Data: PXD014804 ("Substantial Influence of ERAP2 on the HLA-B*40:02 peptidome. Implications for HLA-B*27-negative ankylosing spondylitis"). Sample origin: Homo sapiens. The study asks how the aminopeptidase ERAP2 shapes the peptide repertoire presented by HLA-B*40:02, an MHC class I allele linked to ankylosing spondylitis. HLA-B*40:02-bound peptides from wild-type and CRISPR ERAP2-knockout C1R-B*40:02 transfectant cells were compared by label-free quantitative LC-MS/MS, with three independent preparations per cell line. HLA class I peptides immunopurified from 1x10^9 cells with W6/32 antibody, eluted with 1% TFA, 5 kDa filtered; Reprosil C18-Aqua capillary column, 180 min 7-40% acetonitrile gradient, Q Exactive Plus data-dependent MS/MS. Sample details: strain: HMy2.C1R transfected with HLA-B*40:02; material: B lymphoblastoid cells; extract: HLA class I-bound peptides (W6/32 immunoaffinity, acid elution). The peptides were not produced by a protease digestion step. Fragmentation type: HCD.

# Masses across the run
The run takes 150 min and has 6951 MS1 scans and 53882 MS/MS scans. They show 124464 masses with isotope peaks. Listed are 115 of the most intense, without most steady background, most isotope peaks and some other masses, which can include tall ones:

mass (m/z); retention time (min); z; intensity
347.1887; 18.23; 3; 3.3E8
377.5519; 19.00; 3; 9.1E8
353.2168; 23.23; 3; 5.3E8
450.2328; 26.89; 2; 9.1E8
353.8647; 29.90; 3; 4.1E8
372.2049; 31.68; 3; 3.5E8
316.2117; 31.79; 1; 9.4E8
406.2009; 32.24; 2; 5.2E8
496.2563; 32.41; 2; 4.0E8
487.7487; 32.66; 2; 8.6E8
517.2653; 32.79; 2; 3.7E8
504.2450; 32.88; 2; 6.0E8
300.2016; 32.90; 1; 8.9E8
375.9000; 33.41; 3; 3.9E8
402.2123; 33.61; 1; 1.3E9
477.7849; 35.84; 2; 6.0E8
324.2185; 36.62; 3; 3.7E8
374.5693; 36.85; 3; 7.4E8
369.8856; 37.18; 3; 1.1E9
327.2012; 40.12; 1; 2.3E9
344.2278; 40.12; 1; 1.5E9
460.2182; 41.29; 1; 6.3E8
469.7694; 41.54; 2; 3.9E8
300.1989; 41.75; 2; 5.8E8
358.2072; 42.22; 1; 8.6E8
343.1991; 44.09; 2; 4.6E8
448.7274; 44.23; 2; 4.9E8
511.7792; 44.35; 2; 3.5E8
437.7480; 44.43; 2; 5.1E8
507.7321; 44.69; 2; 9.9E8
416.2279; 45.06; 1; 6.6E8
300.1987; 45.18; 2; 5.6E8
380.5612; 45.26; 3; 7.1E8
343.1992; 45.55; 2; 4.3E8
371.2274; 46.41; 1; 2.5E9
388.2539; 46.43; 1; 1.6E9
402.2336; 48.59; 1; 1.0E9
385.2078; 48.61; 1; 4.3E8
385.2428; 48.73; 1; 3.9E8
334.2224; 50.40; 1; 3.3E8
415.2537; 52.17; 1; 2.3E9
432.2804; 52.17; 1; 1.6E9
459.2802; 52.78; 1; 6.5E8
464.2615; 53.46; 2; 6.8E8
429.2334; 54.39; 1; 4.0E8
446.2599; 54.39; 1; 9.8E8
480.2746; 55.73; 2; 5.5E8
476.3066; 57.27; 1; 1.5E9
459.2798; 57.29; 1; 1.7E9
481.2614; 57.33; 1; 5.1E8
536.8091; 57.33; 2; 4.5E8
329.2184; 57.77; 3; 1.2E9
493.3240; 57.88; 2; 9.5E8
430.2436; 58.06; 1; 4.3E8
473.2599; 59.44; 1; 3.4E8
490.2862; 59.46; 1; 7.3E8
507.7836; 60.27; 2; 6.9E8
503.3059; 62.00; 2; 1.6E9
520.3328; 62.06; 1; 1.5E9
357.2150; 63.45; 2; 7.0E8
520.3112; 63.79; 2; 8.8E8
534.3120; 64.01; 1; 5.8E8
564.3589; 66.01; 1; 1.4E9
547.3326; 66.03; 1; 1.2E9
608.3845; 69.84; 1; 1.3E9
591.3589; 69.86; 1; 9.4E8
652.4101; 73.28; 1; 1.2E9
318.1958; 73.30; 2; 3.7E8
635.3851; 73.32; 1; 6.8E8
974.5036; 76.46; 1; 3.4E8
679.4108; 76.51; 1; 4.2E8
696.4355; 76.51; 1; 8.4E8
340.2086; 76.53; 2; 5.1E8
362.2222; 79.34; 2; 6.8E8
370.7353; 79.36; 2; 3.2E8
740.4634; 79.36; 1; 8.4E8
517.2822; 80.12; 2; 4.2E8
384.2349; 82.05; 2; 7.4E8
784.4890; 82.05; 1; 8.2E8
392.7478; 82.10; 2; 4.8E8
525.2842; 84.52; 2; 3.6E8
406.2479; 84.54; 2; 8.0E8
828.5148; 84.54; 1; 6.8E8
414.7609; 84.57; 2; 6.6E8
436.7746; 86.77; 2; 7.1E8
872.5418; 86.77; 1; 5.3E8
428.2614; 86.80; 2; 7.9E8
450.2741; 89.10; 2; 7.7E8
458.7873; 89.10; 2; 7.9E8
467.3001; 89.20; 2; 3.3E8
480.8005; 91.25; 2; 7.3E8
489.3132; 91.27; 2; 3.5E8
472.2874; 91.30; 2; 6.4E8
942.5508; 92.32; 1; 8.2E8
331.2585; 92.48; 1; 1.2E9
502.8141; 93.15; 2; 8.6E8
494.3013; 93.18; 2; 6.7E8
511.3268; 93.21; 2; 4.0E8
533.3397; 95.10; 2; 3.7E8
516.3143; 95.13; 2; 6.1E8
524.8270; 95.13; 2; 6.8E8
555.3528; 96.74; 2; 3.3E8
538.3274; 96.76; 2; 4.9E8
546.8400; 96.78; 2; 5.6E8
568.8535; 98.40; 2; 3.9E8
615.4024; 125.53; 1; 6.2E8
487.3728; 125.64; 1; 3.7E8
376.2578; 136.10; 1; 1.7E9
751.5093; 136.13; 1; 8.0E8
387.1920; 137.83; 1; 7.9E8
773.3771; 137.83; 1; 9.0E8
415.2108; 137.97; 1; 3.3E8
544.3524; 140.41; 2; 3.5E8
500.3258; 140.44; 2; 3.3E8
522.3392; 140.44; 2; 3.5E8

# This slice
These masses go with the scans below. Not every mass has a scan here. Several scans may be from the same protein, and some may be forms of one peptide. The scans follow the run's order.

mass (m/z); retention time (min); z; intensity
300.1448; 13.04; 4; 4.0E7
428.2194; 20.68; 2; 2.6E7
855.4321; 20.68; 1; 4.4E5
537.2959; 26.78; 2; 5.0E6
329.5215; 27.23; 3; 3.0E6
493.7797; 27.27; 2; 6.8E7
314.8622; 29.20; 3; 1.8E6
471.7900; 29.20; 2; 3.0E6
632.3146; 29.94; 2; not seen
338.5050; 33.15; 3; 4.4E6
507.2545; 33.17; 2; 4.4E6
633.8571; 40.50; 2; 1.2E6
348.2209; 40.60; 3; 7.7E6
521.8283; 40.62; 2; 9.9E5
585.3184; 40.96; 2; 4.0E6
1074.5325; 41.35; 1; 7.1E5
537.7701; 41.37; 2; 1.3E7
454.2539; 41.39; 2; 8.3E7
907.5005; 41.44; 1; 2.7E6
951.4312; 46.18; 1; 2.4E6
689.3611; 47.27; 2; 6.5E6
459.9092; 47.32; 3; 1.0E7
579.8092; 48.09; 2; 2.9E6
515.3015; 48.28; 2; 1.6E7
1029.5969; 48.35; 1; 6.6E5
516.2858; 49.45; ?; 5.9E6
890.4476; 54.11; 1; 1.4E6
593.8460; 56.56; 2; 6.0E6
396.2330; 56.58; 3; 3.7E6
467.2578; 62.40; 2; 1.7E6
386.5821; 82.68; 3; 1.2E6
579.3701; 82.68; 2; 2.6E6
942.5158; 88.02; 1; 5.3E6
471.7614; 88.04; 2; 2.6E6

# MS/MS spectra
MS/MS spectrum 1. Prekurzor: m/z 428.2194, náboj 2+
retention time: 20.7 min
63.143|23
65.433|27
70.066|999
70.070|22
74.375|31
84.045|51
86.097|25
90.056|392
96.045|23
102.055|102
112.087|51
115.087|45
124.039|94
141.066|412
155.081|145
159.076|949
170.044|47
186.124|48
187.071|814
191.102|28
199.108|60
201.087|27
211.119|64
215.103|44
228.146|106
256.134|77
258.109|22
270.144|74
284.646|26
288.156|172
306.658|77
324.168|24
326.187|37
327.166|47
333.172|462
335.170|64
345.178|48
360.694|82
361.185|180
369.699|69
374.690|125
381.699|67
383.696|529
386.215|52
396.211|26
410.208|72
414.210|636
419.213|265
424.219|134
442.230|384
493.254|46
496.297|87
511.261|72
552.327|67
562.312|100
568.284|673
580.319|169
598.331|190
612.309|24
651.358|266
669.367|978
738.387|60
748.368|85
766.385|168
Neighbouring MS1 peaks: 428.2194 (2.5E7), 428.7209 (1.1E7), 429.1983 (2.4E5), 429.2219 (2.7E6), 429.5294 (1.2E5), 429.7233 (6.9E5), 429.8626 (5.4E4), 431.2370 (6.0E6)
Peak assignments: {"70.066": "imm(P)", "84.045": "imm(E-H2O)", "90.056": "y1", "102.055": "imm(E)", "112.087": "imm(R-NH3)", "155.081": "internal-PG", "159.076": "a2", "187.071": "b2", "191.102": "y2", "199.108": "internal-PT", "201.087": "internal-EA", "228.146": "internal-AR", "256.134": "b5++", "258.109": "b3", "270.144": "y3-H2O", "284.646": "b6++", "288.156": "y3", "324.168": "b7-H2O++", "327.166": "y4-H2O", "333.172": "b7++", "345.178": "y4", "374.690": "b8-H2O++", "383.696": "b8++", "386.215": "a4", "414.210": "b4", "419.213": "precursor-H2O++", "424.219": "y5-H2O", "442.230": "y5", "493.254": "b5-H2O", "511.261": "b5", "568.284": "b6", "580.319": "y6-H2O", "598.331": "y6", "651.358": "y7-H2O", "669.367": "y7", "738.387": "a8", "748.368": "b8-H2O", "766.385": "b8"}
Putative peptide: GEARPGPTA 0.99
Protein: Sequestosome-1 (SQSTM1, Q13501)

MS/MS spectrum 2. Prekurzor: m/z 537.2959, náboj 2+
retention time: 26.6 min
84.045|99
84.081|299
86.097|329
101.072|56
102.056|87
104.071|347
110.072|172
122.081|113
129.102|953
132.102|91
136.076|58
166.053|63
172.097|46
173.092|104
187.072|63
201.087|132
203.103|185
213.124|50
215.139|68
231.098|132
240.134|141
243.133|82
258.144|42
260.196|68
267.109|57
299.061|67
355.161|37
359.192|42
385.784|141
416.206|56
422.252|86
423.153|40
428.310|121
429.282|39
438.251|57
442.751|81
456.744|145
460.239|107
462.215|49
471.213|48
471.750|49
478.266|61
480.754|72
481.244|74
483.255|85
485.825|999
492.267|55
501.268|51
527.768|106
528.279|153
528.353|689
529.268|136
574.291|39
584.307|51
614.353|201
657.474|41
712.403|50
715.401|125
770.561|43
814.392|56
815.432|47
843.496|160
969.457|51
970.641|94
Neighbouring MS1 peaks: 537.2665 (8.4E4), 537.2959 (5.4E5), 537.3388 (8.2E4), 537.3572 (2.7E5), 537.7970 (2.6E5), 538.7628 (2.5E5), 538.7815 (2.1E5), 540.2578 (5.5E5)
Peak assignments: {"84.045": "imm(E-H2O)", "84.081": "imm(K-NH3)", "86.097": "imm(L/I)", "101.072": "imm(Q)", "102.056": "imm(E)", "132.102": "y1", "203.103": "a2", "231.098": "b2", "260.196": "y2", "355.161": "internal-PQE", "359.192": "b3", "422.252": "y7++", "460.239": "b4", "471.750": "b8++", "483.255": "internal-PQEK", "614.353": "y5", "715.401": "y6", "814.392": "b7", "843.496": "y7"}
Putative peptide: TEKTPQEKL 0.99
Protein: Microtubule-actin cross-linking factor 1, isoforms 1/2/3/4/5 (MACF1, Q9UPN3)

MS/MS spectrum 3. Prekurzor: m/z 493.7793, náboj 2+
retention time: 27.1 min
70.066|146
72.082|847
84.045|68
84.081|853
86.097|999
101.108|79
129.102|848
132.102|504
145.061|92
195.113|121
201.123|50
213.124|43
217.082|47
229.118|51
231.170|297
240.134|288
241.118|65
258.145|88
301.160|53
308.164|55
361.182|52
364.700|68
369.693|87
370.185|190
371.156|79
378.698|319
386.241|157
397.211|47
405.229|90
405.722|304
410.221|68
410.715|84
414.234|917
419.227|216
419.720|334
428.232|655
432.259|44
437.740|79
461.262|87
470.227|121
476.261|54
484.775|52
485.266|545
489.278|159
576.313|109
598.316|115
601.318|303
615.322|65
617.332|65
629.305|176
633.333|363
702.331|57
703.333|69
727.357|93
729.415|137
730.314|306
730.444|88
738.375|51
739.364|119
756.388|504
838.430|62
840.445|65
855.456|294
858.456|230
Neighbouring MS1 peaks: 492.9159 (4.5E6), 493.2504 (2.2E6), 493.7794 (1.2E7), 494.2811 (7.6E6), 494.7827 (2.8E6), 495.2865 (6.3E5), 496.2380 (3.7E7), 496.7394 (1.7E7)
Peak assignments: {"70.066": "imm(P)", "72.082": "imm(V)", "84.045": "imm(E-H2O)", "84.081": "imm(K-NH3)", "86.097": "imm(L/I)", "101.108": "a1", "132.102": "y1", "145.061": "internal-GS", "201.123": "internal-EV-CO", "217.082": "internal-SE", "229.118": "internal-EV", "231.170": "y2", "240.134": "b2-H2O", "241.118": "b2-NH3", "258.145": "b2", "369.693": "b7-H2O++", "370.185": "b7-NH3++", "371.156": "internal-PGSE", "378.698": "b7++", "386.241": "b3", "419.227": "b8-H2O++", "419.720": "b8-NH3++", "428.232": "b8++", "470.227": "internal-PGSEV", "484.775": "precursor-H2O++", "485.266": "precursor-NH3++", "601.318": "y6", "729.415": "y7", "738.375": "b7-H2O", "739.364": "b7-NH3", "756.388": "b7", "838.430": "b8-NH3", "840.445": "y8-H2O", "855.456": "b8", "858.456": "y8"}
Putative peptide: KEKPGSEVL 0.99
Protein: Telomere-associated protein RIF1 (RIF1, Q5UIP0)

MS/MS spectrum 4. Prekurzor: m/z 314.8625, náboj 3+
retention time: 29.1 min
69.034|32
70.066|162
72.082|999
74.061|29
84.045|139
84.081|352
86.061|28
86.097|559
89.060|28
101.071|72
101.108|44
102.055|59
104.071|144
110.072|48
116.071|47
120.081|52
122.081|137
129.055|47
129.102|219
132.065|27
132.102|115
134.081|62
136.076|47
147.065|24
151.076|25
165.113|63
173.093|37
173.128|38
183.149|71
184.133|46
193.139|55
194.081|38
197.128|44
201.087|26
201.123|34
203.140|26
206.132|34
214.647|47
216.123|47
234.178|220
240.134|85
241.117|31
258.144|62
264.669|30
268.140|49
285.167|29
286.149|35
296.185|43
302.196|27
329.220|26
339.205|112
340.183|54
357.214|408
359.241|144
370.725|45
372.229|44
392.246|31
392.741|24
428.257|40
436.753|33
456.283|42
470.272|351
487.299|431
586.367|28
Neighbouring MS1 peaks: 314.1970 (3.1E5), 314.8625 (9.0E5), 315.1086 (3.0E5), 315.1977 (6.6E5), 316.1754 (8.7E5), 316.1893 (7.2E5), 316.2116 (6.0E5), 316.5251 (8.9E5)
Peak assignments: {"72.082": "imm(V)", "84.045": "imm(E-H2O)", "84.081": "imm(K-NH3)", "86.097": "imm(L/I)", "101.071": "imm(Q)", "101.108": "a1", "102.055": "imm(E)", "132.102": "y1", "203.140": "y2", "240.134": "b2-H2O", "241.117": "b2-NH3", "258.144": "b2", "285.167": "internal-QR", "329.220": "a3", "339.205": "b3-H2O", "340.183": "b3-NH3", "357.214": "b3", "359.241": "y3", "370.725": "b6++", "456.283": "b4", "470.272": "y4-NH3", "487.299": "y4", "586.367": "y5"}
Putative peptide: KEVVQRAL 0.99
Protein: Tetratricopeptide repeat protein 27 (TTC27, Q6P3X3)

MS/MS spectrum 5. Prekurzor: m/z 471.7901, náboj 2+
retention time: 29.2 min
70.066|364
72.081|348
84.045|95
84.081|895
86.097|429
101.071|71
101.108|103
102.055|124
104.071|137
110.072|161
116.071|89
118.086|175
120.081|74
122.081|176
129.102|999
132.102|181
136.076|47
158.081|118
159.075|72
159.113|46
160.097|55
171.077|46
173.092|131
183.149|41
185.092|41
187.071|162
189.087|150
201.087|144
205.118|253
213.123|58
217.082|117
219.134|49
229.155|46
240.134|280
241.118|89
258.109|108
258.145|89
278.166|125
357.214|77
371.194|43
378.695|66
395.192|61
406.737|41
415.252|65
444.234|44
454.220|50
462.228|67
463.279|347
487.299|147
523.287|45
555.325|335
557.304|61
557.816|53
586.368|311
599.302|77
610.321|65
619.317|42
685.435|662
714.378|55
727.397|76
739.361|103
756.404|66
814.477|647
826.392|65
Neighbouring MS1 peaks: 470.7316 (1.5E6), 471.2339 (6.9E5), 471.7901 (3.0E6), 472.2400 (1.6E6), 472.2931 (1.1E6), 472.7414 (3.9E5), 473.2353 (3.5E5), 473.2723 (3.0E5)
The same neutral mass as scan 4, in a different charge state and at about the same time. Shared peaks include that scan's b2, b3, y1, y4 and y5.
Peak assignments: {"72.081": "imm(V)", "84.045": "imm(E-H2O)", "84.081": "imm(K-NH3)", "86.097": "imm(L/I)", "101.071": "imm(Q)", "101.108": "a1", "102.055": "imm(E)", "132.102": "y1", "240.134": "b2-H2O", "241.118": "b2-NH3", "258.145": "b2", "357.214": "b3", "463.279": "precursor-NH3++", "487.299": "y4", "586.368": "y5", "685.435": "y6", "814.477": "y7"}
Putative peptide: KEVVQRAL 0.95
Protein: Tetratricopeptide repeat protein 27 (TTC27, Q6P3X3)

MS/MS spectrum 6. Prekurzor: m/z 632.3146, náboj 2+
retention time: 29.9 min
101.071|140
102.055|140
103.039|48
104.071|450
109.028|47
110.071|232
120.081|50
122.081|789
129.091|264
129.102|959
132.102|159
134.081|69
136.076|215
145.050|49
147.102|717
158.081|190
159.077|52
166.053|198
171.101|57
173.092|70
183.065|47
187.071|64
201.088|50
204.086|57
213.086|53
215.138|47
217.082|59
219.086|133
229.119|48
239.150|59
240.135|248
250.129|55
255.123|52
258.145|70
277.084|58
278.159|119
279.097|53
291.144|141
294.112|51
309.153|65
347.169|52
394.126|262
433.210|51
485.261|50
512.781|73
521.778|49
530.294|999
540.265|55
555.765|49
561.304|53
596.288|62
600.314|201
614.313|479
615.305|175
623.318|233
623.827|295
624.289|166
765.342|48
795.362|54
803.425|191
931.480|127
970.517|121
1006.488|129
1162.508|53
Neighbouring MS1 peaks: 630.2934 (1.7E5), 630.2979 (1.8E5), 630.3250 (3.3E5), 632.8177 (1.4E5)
Peak assignments: {"101.071": "imm(Q)", "102.055": "imm(E)", "166.053": "y1", "240.135": "b2-H2O", "258.145": "b2", "277.084": "y2-NH3", "294.112": "y2", "600.314": "precursor-CH4SO++", "614.313": "b5", "765.342": "y6", "970.517": "b8", "1006.488": "y8"}
Putative peptide: KEIQDKLDQM[Oxidation] 0.99
Protein: Microtubule-actin cross-linking factor 1, isoforms 1/2/3/4/5 (MACF1, Q9UPN3)

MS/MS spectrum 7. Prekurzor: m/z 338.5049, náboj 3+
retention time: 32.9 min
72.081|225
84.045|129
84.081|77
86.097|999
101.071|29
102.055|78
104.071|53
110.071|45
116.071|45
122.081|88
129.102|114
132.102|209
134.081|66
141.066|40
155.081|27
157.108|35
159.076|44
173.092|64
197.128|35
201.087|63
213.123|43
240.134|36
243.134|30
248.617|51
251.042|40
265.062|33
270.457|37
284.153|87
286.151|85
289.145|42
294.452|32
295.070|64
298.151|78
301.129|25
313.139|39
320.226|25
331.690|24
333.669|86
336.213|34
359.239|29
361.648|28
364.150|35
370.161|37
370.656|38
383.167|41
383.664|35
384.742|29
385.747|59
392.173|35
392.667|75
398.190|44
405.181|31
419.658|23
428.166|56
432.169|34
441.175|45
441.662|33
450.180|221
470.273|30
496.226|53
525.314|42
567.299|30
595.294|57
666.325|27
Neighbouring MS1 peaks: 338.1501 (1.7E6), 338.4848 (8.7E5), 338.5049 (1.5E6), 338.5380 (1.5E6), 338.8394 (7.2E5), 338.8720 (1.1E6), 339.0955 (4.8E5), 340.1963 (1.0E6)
Peak assignments: {"72.081": "imm(V)", "84.045": "imm(E-H2O)", "86.097": "imm(L/I)", "102.055": "imm(E)", "110.071": "imm(H)", "132.102": "y1", "173.092": "internal-AE-CO", "201.087": "internal-AE", "248.617": "b4++", "289.145": "b5-H2O++", "298.151": "b5++", "333.669": "b6++", "398.190": "b7++", "496.226": "b4", "567.299": "a5", "595.294": "b5", "666.325": "b6"}
Putative peptide: RDHSVAESL 0.99
Protein: Delta(3,5)-Delta(2,4)-dienoyl-CoA isomerase, mitochondrial (ECH1, Q13011)

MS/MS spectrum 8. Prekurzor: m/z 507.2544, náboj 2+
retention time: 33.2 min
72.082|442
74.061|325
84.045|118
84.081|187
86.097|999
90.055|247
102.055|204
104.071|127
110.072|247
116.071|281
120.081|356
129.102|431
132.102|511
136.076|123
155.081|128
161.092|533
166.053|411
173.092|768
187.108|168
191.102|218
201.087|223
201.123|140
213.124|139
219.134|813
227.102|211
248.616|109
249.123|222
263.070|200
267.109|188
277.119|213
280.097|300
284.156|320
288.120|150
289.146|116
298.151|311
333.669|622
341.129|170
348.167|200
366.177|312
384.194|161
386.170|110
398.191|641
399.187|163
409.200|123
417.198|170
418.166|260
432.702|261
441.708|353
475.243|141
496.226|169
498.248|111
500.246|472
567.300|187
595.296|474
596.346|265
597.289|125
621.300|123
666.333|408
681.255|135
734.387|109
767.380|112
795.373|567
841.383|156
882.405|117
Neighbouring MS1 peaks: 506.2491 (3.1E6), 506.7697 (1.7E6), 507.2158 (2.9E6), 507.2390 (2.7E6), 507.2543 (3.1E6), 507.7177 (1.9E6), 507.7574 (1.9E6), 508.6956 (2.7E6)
Same neutral mass as scan 7, in a different charge state and at about the same time. Recurring here: that scan's b4, b4++, b5, b5++, b6, b6++, b7++ and y1.
Peak assignments: {"72.082": "imm(V)", "84.045": "imm(E-H2O)", "86.097": "imm(L/I)", "102.055": "imm(E)", "110.072": "imm(H)", "132.102": "y1", "173.092": "internal-AE-CO", "187.108": "internal-SV", "201.087": "internal-AE", "201.123": "y2-H2O", "219.134": "y2", "248.616": "b4++", "288.120": "internal-AES", "289.146": "b5-H2O++", "298.151": "b5++", "333.669": "b6++", "398.191": "b7++", "432.702": "b8-H2O++", "441.708": "b8++", "496.226": "b4", "498.248": "precursor-H2O++", "567.300": "a5", "595.296": "b5", "666.333": "b6", "767.380": "a7", "795.373": "b7", "882.405": "b8"}
Putative peptide: RDHSVAESL 0.98
Protein: Delta(3,5)-Delta(2,4)-dienoyl-CoA isomerase, mitochondrial (ECH1, Q13011)

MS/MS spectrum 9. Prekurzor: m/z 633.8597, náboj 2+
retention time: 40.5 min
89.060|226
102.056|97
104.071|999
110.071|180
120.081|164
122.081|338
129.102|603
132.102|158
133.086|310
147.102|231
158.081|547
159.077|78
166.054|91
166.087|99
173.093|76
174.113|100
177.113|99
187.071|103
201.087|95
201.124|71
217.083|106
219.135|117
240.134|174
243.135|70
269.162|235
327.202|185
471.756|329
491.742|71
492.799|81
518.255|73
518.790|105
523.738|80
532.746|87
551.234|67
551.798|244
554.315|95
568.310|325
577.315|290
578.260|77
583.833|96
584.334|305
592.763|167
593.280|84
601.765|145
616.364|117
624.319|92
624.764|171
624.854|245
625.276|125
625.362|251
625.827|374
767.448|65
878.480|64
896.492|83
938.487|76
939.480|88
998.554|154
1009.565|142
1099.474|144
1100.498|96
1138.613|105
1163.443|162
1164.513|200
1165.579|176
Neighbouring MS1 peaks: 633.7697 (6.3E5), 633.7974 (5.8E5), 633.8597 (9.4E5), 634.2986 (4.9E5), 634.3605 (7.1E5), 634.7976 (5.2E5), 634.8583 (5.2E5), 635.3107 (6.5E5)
Peak assignments: {"102.056": "imm(E)", "110.071": "imm(H)", "132.102": "y1", "240.134": "b2-H2O", "269.162": "y2", "568.310": "b9++", "624.854": "precursor-H2O++", "767.448": "y6", "878.480": "y7-H2O", "896.492": "y7", "998.554": "b8", "1009.565": "y8", "1138.613": "y9"}
Putative peptide: KELEKQIEHL 0.99
Protein: Microtubule-actin cross-linking factor 1, isoforms 1/2/3/4/5 (MACF1, Q9UPN3)

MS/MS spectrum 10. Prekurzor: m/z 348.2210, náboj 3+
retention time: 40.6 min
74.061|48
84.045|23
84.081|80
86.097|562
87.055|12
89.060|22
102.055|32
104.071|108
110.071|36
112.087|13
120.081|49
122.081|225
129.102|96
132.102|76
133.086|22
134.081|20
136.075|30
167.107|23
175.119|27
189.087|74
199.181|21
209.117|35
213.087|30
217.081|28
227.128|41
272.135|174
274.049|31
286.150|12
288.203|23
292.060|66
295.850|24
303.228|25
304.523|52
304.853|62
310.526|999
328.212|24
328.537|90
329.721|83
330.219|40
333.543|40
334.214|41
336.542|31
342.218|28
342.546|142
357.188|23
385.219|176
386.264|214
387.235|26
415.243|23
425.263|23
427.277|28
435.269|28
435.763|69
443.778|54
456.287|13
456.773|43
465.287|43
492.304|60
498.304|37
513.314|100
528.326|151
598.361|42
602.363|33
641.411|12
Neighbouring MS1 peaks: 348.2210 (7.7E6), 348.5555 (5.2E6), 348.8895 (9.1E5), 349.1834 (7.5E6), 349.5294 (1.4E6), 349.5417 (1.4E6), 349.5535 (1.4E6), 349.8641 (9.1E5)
Peak assignments: {"74.061": "imm(T)", "86.097": "imm(L/I)", "112.087": "imm(R-NH3)", "132.102": "y1", "272.135": "b2", "288.203": "y2", "329.721": "y5++", "342.218": "precursor-H2O+++", "342.546": "precursor-NH3+++", "385.219": "b3", "386.264": "y6++", "427.277": "y3-NH3", "435.269": "y7-NH3++", "443.778": "y7++", "498.304": "b4", "528.326": "y4-NH3", "641.411": "y5-NH3"}
Putative peptide: RDLLTRRL 0.99
Protein: Delta(3,5)-Delta(2,4)-dienoyl-CoA isomerase, mitochondrial (ECH1, Q13011)

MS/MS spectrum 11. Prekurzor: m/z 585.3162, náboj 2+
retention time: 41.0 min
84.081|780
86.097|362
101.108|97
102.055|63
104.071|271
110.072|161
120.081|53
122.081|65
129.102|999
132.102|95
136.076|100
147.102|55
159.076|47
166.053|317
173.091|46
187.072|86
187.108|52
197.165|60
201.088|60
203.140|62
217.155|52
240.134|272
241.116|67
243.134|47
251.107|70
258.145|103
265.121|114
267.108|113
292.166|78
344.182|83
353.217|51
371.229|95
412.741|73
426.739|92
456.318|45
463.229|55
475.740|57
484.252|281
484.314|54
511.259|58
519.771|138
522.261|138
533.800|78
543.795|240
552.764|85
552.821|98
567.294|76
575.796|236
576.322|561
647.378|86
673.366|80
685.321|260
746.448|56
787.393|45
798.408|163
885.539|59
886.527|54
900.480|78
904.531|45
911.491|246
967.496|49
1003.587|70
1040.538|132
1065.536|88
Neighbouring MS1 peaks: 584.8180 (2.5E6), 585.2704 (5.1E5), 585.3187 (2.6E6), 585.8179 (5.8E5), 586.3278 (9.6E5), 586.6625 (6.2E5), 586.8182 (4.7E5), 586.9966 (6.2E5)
Peak assignments: {"84.081": "imm(K-NH3)", "86.097": "imm(L/I)", "101.108": "a1", "102.055": "imm(E)", "132.102": "y1", "203.140": "y2", "240.134": "b2-H2O", "241.116": "b2-NH3", "258.145": "b2", "426.739": "b7++", "475.740": "b8-NH3++", "484.252": "b8++", "511.259": "b4-NH3", "519.771": "b9++", "967.496": "b8"}
Putative peptide: KERNPNIDAL 0.90
Protein: Microtubule-actin cross-linking factor 1, isoforms 1/2/3/4/5 (MACF1, Q9UPN3)

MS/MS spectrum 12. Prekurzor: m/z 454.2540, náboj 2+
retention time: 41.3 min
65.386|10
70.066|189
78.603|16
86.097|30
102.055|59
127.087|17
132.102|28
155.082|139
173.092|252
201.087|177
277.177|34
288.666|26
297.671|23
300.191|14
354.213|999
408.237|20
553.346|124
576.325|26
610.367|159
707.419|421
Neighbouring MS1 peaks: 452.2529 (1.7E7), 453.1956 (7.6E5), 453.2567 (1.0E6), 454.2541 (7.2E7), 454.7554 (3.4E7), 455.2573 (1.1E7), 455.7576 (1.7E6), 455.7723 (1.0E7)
Peak assignments: {"70.066": "imm(P)", "86.097": "imm(L/I)", "102.055": "imm(E)", "127.087": "internal-PG-CO", "132.102": "y1", "155.082": "internal-PG", "173.092": "a2", "201.087": "b2", "277.177": "y5++", "300.191": "y3", "354.213": "y7++", "408.237": "internal-PGPR", "553.346": "y5", "576.325": "internal-PGPRPA", "610.367": "y6", "707.419": "y7"}
Putative peptide: AEPGPRPAL 0.99
Protein: TBC1 domain family member 10A (TBC1D10A, Q9BXI6)

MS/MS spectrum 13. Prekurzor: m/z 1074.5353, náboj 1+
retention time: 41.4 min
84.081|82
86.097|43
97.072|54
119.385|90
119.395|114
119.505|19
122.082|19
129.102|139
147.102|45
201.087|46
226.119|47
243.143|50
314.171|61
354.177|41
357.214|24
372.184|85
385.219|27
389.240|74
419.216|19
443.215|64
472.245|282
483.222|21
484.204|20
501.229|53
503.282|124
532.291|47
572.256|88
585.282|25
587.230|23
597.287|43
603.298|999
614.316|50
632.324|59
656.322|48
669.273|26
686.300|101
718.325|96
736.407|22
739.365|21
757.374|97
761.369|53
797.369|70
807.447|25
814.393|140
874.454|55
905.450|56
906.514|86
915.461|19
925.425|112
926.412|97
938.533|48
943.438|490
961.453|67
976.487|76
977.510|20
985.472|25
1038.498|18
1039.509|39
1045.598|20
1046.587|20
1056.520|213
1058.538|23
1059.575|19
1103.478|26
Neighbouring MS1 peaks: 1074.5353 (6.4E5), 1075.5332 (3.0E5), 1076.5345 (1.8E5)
Peak assignments: {"84.081": "imm(K-NH3)", "86.097": "imm(L/I)", "357.214": "b3", "419.216": "y4", "472.245": "b4", "585.282": "y6-H2O", "603.298": "y6", "656.322": "b6", "718.325": "y7", "739.365": "b7-H2O", "757.374": "b7", "797.369": "b8-NH3", "814.393": "b8", "925.425": "b9-H2O", "926.412": "b9-NH3", "943.438": "b9", "1056.520": "precursor-H2O"}
Putative peptide: KEVDPSTGEL 0.98
Protein: Sequestosome-1 (SQSTM1, Q13501)
Looks chimeric with: AELEENKEL, 1+, precursor 1074.53. Ions: b2 201.087, b3 314.171, y3 389.240, b4 443.215, y4 503.282, b5 572.256, y5 632.324, b6 686.300, y6 761.369, y7 874.454

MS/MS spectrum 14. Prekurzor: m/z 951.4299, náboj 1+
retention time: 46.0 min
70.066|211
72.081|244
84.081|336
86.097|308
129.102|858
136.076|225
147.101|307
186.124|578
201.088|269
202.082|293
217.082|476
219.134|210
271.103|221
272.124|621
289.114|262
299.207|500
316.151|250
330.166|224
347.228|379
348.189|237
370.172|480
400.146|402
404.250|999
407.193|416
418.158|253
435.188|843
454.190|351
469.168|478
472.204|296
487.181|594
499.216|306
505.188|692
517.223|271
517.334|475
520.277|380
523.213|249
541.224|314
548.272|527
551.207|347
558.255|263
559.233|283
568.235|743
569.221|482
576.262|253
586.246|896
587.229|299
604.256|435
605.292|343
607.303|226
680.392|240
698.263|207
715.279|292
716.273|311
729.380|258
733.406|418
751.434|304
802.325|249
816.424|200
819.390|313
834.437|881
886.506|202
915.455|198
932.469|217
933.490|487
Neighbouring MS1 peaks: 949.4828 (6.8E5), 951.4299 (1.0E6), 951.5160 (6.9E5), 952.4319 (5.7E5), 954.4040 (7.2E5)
Peak assignments: {"72.081": "imm(V)", "86.097": "imm(L/I)", "217.082": "b2", "219.134": "y2", "271.103": "internal-SNS-H2O", "289.114": "internal-SNS", "316.151": "internal-SVE", "330.166": "y3-H2O", "400.146": "b4-H2O", "418.158": "b4", "487.181": "b5-H2O", "505.188": "b5", "576.262": "a6", "586.246": "b6-H2O", "587.229": "b6-NH3", "604.256": "b6", "716.273": "b7-NH3", "802.325": "b8-H2O"}
Putative peptide: SESNSVESL 0.99
Protein: Angio-associated migratory cell protein (AAMP, Q13685)
Looks chimeric with: AEAYLGKTV, 1+, precursor 951.51. Ions: b2 201.088, b3 272.124, y3 347.228, y4 404.250, b4 435.188, y5 517.334, b5 548.272, b6 605.292, y7 751.434, b8 834.437

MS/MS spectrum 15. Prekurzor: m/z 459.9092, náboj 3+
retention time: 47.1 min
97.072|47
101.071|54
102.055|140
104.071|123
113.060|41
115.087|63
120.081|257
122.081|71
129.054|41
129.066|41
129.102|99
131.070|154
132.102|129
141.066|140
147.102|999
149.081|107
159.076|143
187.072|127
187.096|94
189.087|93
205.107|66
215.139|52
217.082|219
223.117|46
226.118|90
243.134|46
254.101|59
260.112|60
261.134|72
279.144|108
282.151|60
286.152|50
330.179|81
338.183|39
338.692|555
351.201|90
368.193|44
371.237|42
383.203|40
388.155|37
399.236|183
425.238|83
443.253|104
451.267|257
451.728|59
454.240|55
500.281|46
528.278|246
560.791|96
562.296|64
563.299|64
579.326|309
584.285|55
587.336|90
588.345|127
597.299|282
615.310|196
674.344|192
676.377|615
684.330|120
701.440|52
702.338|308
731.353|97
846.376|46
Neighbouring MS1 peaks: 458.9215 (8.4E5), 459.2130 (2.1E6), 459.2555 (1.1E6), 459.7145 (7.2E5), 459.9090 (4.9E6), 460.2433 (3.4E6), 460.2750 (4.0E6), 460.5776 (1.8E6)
Peak assignments: {"101.071": "imm(Q)", "102.055": "imm(E)", "132.102": "y1", "189.087": "internal-ES-CO", "215.139": "internal-EI-CO", "217.082": "internal-ES", "226.118": "internal-PQ", "243.134": "internal-EI", "286.152": "b2", "330.179": "y5-NH3++", "338.692": "y5++", "371.237": "a3", "399.236": "b3", "451.267": "y3", "500.281": "a4", "528.278": "b4", "562.296": "y4-NH3", "579.326": "y4", "597.299": "b5-H2O", "615.310": "b5", "674.344": "a6", "676.377": "y5", "684.330": "b6-H2O", "702.338": "b6"}
Putative peptide: REIESSPQYRL 0.99
Protein: Ataxin-2-like protein (ATXN2L, Q8WWM7)

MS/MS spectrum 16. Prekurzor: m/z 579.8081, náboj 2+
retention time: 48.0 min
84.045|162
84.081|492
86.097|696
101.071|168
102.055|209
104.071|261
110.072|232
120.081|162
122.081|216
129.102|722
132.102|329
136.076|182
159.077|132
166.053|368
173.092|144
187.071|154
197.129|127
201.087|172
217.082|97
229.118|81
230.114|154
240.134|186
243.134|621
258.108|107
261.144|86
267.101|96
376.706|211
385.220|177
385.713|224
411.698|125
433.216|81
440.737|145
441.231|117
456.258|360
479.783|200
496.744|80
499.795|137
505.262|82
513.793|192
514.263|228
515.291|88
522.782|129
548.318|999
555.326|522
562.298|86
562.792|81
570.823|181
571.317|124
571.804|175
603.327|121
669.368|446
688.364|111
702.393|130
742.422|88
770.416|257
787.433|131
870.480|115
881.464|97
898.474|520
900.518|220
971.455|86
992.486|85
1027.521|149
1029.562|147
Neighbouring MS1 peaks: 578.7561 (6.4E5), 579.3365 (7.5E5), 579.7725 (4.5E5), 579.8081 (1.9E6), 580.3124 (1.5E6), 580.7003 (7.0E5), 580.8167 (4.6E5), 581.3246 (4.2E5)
Peak assignments: {"84.045": "imm(E-H2O)", "86.097": "imm(L/I)", "101.071": "imm(Q)", "102.055": "imm(E)", "132.102": "y1", "243.134": "y2-H2O", "261.144": "y2", "376.706": "b7-H2O++", "385.713": "b7++", "440.737": "b8-H2O++", "441.231": "b8-NH3++", "456.258": "b4", "505.262": "b9-H2O++", "514.263": "b9++", "555.326": "b5", "669.368": "b6", "742.422": "a7", "770.416": "b7", "870.480": "a8", "898.474": "b8", "1027.521": "b9"}
Putative peptide: REAVVNTQEL 0.99
Protein: Pre-mRNA-processing-splicing factor 8 (PRPF8, Q6P2Q9)

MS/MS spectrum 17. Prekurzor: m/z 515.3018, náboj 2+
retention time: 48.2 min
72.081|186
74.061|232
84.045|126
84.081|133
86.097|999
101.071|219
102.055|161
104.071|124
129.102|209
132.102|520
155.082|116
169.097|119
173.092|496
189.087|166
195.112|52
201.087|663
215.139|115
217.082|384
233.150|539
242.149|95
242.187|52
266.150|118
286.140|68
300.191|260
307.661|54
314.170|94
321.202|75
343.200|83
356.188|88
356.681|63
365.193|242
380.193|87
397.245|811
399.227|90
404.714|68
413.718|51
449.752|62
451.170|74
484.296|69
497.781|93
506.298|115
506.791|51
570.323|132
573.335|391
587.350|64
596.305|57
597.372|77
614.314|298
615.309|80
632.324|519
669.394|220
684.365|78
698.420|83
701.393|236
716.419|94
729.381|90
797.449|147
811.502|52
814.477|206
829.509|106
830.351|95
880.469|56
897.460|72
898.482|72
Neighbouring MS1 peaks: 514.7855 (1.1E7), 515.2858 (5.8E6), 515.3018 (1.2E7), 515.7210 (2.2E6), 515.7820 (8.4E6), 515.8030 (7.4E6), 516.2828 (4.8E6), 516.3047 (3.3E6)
Peak assignments: {"72.081": "imm(V)", "74.061": "imm(T)", "84.045": "imm(E-H2O)", "84.081": "imm(K-NH3)", "86.097": "imm(L/I)", "101.071": "imm(Q)", "102.055": "imm(E)", "132.102": "y1", "173.092": "a2", "201.087": "b2", "215.139": "y2-H2O", "233.150": "y2", "242.187": "internal-LK", "314.170": "b3", "343.200": "y3-H2O", "399.227": "b7++", "449.752": "b8++", "506.298": "precursor-H2O++", "506.791": "precursor-NH3++", "570.323": "b5", "669.394": "b6", "698.420": "y6-H2O", "716.419": "y6", "797.449": "b7", "811.502": "y7-H2O", "829.509": "y7", "898.482": "b8"}
Putative peptide: AELKQVQTL 0.99
Protein: Microtubule-actin cross-linking factor 1, isoforms 1/2/3/4/5 (MACF1, Q9UPN3)

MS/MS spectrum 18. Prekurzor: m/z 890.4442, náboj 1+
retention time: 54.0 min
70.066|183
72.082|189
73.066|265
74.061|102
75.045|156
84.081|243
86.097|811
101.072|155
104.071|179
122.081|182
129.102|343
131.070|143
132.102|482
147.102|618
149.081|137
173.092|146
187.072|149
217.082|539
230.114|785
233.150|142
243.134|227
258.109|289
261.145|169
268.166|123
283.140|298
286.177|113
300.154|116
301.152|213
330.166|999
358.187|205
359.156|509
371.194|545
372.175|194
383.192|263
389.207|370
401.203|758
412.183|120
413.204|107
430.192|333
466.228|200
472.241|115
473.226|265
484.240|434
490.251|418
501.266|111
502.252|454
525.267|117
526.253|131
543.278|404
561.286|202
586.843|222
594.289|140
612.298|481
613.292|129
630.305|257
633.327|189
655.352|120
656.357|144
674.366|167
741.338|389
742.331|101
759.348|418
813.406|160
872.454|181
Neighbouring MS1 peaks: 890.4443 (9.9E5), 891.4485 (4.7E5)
Peak assignments: {"74.061": "imm(T)", "86.097": "imm(L/I)", "101.072": "imm(Q)", "132.102": "y1", "173.092": "internal-AT", "217.082": "b2", "230.114": "internal-TQ", "243.134": "y2-H2O", "258.109": "internal-QE", "261.145": "y2", "268.166": "internal-IAT-H2O", "283.140": "internal-ATQ-H2O", "286.177": "internal-IAT", "301.152": "internal-ATQ", "330.166": "b3", "359.156": "internal-TQE", "371.194": "y3-H2O", "383.192": "b4-H2O", "389.207": "y3", "401.203": "b4", "430.192": "internal-ATQE", "472.241": "y4-H2O", "473.226": "y4-NH3", "484.240": "b5-H2O", "490.251": "y4", "502.252": "b5", "543.278": "y5-H2O", "561.286": "y5", "612.298": "b6-H2O", "630.305": "b6", "656.357": "y6-H2O", "674.366": "y6", "741.338": "b7-H2O", "742.331": "b7-NH3", "759.348": "b7"}
Putative peptide: SEIATQEL 0.99
Protein: Microtubule-actin cross-linking factor 1, isoforms 1/2/3/4/5 (MACF1, Q9UPN3)

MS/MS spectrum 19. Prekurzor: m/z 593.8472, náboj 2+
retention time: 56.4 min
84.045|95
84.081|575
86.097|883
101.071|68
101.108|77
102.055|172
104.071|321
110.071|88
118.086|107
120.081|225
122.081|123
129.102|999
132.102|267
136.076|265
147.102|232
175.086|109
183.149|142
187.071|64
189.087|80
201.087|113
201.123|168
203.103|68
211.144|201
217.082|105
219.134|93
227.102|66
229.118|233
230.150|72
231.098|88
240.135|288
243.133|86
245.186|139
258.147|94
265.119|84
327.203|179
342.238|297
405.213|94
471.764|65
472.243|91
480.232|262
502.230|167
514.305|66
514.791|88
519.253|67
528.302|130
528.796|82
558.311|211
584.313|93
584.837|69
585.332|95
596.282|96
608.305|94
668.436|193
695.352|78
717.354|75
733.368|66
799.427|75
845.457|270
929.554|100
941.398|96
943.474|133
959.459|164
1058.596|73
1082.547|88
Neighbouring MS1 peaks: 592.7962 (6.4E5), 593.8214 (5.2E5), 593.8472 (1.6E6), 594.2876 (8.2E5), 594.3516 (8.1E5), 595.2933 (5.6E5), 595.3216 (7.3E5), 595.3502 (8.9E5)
Peak assignments: {"84.045": "imm(E-H2O)", "84.081": "imm(K-NH3)", "86.097": "imm(L/I)", "101.108": "a1", "102.055": "imm(E)", "120.081": "imm(F)", "132.102": "y1", "230.150": "a2", "240.135": "b2-H2O", "245.186": "y2", "258.147": "b2", "327.203": "internal-PTK", "342.238": "y3", "405.213": "b3", "471.764": "b8++", "502.230": "b4-NH3", "519.253": "b4", "528.302": "b9++", "584.837": "precursor-H2O++", "585.332": "precursor-NH3++", "668.436": "y6", "717.354": "b6", "845.457": "b7", "929.554": "y8", "1058.596": "y9"}
Putative peptide: KEFNPTKPLL 0.99
Protein: Ataxin-2-like protein (ATXN2L, Q8WWM7)

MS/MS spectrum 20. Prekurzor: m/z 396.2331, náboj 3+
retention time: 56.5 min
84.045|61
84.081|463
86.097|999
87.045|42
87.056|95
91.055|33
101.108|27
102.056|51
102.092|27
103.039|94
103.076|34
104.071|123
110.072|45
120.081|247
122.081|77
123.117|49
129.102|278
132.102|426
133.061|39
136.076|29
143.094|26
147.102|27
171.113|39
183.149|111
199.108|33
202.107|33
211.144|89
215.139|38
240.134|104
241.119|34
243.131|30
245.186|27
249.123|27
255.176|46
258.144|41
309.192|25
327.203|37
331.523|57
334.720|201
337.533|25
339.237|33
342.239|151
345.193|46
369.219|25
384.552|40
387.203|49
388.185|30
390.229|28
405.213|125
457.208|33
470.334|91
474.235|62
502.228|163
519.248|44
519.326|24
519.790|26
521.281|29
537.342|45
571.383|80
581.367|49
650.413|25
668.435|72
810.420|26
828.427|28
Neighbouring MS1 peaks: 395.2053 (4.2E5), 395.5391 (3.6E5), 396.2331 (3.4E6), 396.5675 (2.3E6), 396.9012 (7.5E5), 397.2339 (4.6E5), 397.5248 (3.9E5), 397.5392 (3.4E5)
Same neutral mass as scan 19, in a different charge state and at about the same time. Shared peaks include that scan's b2, b3, y1, y2, y3 and y6.
Peak assignments: {"84.045": "imm(E-H2O)", "84.081": "imm(K-NH3)", "86.097": "imm(L/I)", "87.056": "imm(N)", "101.108": "a1", "102.056": "imm(E)", "120.081": "imm(F)", "132.102": "y1", "171.113": "internal-PT-CO", "183.149": "internal-PL-CO", "199.108": "internal-PT", "211.144": "internal-PL", "240.134": "b2-H2O", "241.119": "b2-NH3", "245.186": "y2", "258.144": "b2", "309.192": "internal-PTK-H2O", "327.203": "internal-PTK", "334.720": "y6++", "339.237": "internal-KPL", "342.239": "y3", "387.203": "b3-H2O", "388.185": "b3-NH3", "390.229": "precursor-H2O+++", "405.213": "b3", "470.334": "y4", "502.228": "b4-NH3", "521.281": "y9-NH3++", "537.342": "internal-PTKPL", "571.383": "y5", "668.435": "y6", "828.427": "b7-NH3"}
Putative peptide: KEFNPTKPLL 0.99
Protein: Ataxin-2-like protein (ATXN2L, Q8WWM7)

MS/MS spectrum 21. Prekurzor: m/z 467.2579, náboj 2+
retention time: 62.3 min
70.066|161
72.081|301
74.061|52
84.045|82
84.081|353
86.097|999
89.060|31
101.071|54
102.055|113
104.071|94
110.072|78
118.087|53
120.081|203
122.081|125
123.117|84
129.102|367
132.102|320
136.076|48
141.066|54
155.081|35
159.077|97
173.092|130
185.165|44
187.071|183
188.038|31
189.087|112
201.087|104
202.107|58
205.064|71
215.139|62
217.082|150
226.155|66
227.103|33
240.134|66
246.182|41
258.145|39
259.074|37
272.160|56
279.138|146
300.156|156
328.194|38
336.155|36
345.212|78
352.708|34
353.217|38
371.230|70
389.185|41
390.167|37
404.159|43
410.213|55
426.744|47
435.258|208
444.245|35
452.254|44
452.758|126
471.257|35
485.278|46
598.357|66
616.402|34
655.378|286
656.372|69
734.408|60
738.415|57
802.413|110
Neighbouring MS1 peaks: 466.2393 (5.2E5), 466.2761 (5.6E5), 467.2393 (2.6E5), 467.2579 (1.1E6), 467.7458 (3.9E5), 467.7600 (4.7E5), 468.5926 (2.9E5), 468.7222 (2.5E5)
Peak assignments: {"84.045": "imm(E-H2O)", "84.081": "imm(K-NH3)", "86.097": "imm(L/I)", "102.055": "imm(E)", "132.102": "y1", "215.139": "y2-CH4SO", "240.134": "b2-H2O", "258.145": "b2", "272.160": "y3-CH4SO", "279.138": "y2", "300.156": "internal-ELG", "328.194": "b7++", "336.155": "y3", "353.217": "b3-H2O", "371.230": "b3", "435.258": "precursor-CH4SO++", "485.278": "b5", "598.357": "b6", "655.378": "b7", "738.415": "b8-CH4SO", "802.413": "b8"}
Putative peptide: KELGGLGM[Oxidation]L 0.99
Protein: Pre-mRNA-processing-splicing factor 8 (PRPF8, Q6P2Q9)

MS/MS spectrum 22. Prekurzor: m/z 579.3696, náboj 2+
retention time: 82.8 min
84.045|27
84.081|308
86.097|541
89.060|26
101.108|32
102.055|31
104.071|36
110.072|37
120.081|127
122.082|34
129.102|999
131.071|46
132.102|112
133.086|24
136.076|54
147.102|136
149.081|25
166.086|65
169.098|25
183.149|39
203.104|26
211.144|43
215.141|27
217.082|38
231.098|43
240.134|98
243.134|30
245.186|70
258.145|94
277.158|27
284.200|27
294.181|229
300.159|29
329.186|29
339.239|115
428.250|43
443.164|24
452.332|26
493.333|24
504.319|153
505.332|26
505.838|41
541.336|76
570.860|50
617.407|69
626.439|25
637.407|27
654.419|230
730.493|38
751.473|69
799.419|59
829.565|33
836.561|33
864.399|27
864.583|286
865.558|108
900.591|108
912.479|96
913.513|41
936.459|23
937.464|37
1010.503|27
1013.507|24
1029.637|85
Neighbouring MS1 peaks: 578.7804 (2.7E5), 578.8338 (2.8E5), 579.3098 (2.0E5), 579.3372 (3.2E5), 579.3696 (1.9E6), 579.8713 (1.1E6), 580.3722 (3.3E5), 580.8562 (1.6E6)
Peak assignments: {"84.045": "imm(E-H2O)", "84.081": "imm(K-NH3)", "86.097": "imm(L/I)", "101.108": "a1", "102.055": "imm(E)", "120.081": "imm(F)", "166.086": "y1", "240.134": "b2-H2O", "258.145": "b2", "277.158": "y2-NH3", "294.181": "y2", "329.186": "b3", "339.239": "internal-PIK", "428.250": "b4", "504.319": "y4", "541.336": "b5", "570.860": "precursor-NH3++", "617.407": "y5", "654.419": "b6", "730.493": "y6", "751.473": "b7", "829.565": "y7", "900.591": "y8", "1029.637": "y9"}
Putative peptide: KEAVILPIKF 0.99
Protein: Vacuolar protein sorting-associated protein 4A (VPS4A, Q9UN37) (or a close relative)

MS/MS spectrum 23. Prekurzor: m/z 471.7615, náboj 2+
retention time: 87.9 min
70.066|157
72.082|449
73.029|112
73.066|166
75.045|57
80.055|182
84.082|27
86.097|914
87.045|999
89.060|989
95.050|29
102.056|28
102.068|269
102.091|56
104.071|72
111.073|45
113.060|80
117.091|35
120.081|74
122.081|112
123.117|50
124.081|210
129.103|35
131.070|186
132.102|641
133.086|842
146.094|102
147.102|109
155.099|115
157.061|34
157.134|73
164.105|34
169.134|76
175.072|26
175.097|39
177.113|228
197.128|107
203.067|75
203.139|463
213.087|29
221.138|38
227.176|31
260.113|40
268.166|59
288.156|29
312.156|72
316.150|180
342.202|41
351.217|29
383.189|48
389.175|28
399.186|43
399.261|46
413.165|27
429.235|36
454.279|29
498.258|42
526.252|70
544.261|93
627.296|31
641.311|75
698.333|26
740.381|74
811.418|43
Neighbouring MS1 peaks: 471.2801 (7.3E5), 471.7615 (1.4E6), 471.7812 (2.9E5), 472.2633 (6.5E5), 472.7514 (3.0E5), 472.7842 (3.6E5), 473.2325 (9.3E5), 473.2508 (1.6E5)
Peak assignments: {"70.066": "imm(P)", "72.082": "imm(V)", "86.097": "imm(L/I)", "132.102": "y1", "175.072": "a2", "203.067": "b2", "203.139": "y2", "268.166": "internal-PVA", "288.156": "a3", "312.156": "internal-DPV", "316.150": "b3", "342.202": "internal-DII", "399.261": "y4", "429.235": "b4", "526.252": "b5-H2O", "544.261": "b5", "641.311": "b6", "740.381": "b7", "811.418": "b8"}
Putative peptide: SDIIDPVAL 0.99
Protein: Telomere-associated protein RIF1 (RIF1, Q5UIP0)

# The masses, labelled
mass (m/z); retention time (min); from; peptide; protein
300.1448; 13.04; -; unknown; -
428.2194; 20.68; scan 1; GEARPGPTA; SQSTM1
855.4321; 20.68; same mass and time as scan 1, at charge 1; GEARPGPTA; SQSTM1
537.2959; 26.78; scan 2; TEKTPQEKL; MACF1
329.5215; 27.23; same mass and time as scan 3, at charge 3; KEKPGSEVL; RIF1
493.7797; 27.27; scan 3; KEKPGSEVL; RIF1
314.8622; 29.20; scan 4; KEVVQRAL; TTC27
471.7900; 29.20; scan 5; KEVVQRAL; TTC27
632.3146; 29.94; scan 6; KEIQDKLDQM[Oxidation]; MACF1
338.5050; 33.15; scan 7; RDHSVAESL; ECH1
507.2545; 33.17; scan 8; RDHSVAESL; ECH1
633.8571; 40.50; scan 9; KELEKQIEHL; MACF1
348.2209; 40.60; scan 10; RDLLTRRL; ECH1
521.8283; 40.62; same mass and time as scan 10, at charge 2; RDLLTRRL; ECH1
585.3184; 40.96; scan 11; KERNPNIDAL; MACF1
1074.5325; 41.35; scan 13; KEVDPSTGEL; SQSTM1
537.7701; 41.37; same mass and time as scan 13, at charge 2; KEVDPSTGEL; SQSTM1
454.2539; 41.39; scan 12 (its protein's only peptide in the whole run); AEPGPRPAL; TBC1D10A (rests on one peptide)
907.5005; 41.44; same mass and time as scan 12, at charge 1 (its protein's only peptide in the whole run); AEPGPRPAL; TBC1D10A (rests on one peptide)
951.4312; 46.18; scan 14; SESNSVESL; AAMP
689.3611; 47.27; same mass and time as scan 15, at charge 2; REIESSPQYRL; ATXN2L
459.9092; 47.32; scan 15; REIESSPQYRL; ATXN2L
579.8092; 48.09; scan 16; REAVVNTQEL; PRPF8
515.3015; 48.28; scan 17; AELKQVQTL; MACF1
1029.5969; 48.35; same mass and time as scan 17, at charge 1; AELKQVQTL; MACF1
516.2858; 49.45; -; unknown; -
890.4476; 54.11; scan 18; SEIATQEL; MACF1
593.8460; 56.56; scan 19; KEFNPTKPLL; ATXN2L
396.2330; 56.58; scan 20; KEFNPTKPLL; ATXN2L
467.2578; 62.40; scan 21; KELGGLGM[Oxidation]L; PRPF8
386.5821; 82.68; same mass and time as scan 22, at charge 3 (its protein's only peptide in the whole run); KEAVILPIKF; VPS4A (or a close relative) (rests on one peptide)
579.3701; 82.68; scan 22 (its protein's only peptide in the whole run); KEAVILPIKF; VPS4A (or a close relative) (rests on one peptide)
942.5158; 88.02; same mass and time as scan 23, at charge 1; SDIIDPVAL; RIF1
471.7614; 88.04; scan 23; SDIIDPVAL; RIF1

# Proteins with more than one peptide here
- Scans 1 and 13: 2 peptides of Sequestosome-1 (SQSTM1, Q13501). These scans cover residues 214-222 and 344-353 of its 440 residues.
- Scans 2, 6, 9, 11, 17 and 18: 6 peptides of Microtubule-actin cross-linking factor 1, isoforms 1/2/3/4/5 (MACF1, Q9UPN3). These scans cover residues 2091-2100, 3232-3239, 3320-3328, 3872-3880, 4360-4369 and 5972-5981 of its 7388 residues.
- Scans 3 and 23: 2 peptides of Telomere-associated protein RIF1 (RIF1, Q5UIP0). These scans cover residues 519-527 and 2401-2409 of its 2472 residues.
- Scans 7, 8 and 10: 2 peptides of Delta(3,5)-Delta(2,4)-dienoyl-CoA isomerase, mitochondrial (ECH1, Q13011). These scans cover residues 12-19 and 283-291 of its 328 residues.
- Scans 15, 19 and 20: 2 peptides of Ataxin-2-like protein (ATXN2L, Q8WWM7). These scans cover residues 301-311 and 664-673 of its 1075 residues.
- Scans 16 and 21: 2 peptides of Pre-mRNA-processing-splicing factor 8 (PRPF8, Q6P2Q9). These scans cover residues 1275-1284 and 1320-1328 of its 2335 residues.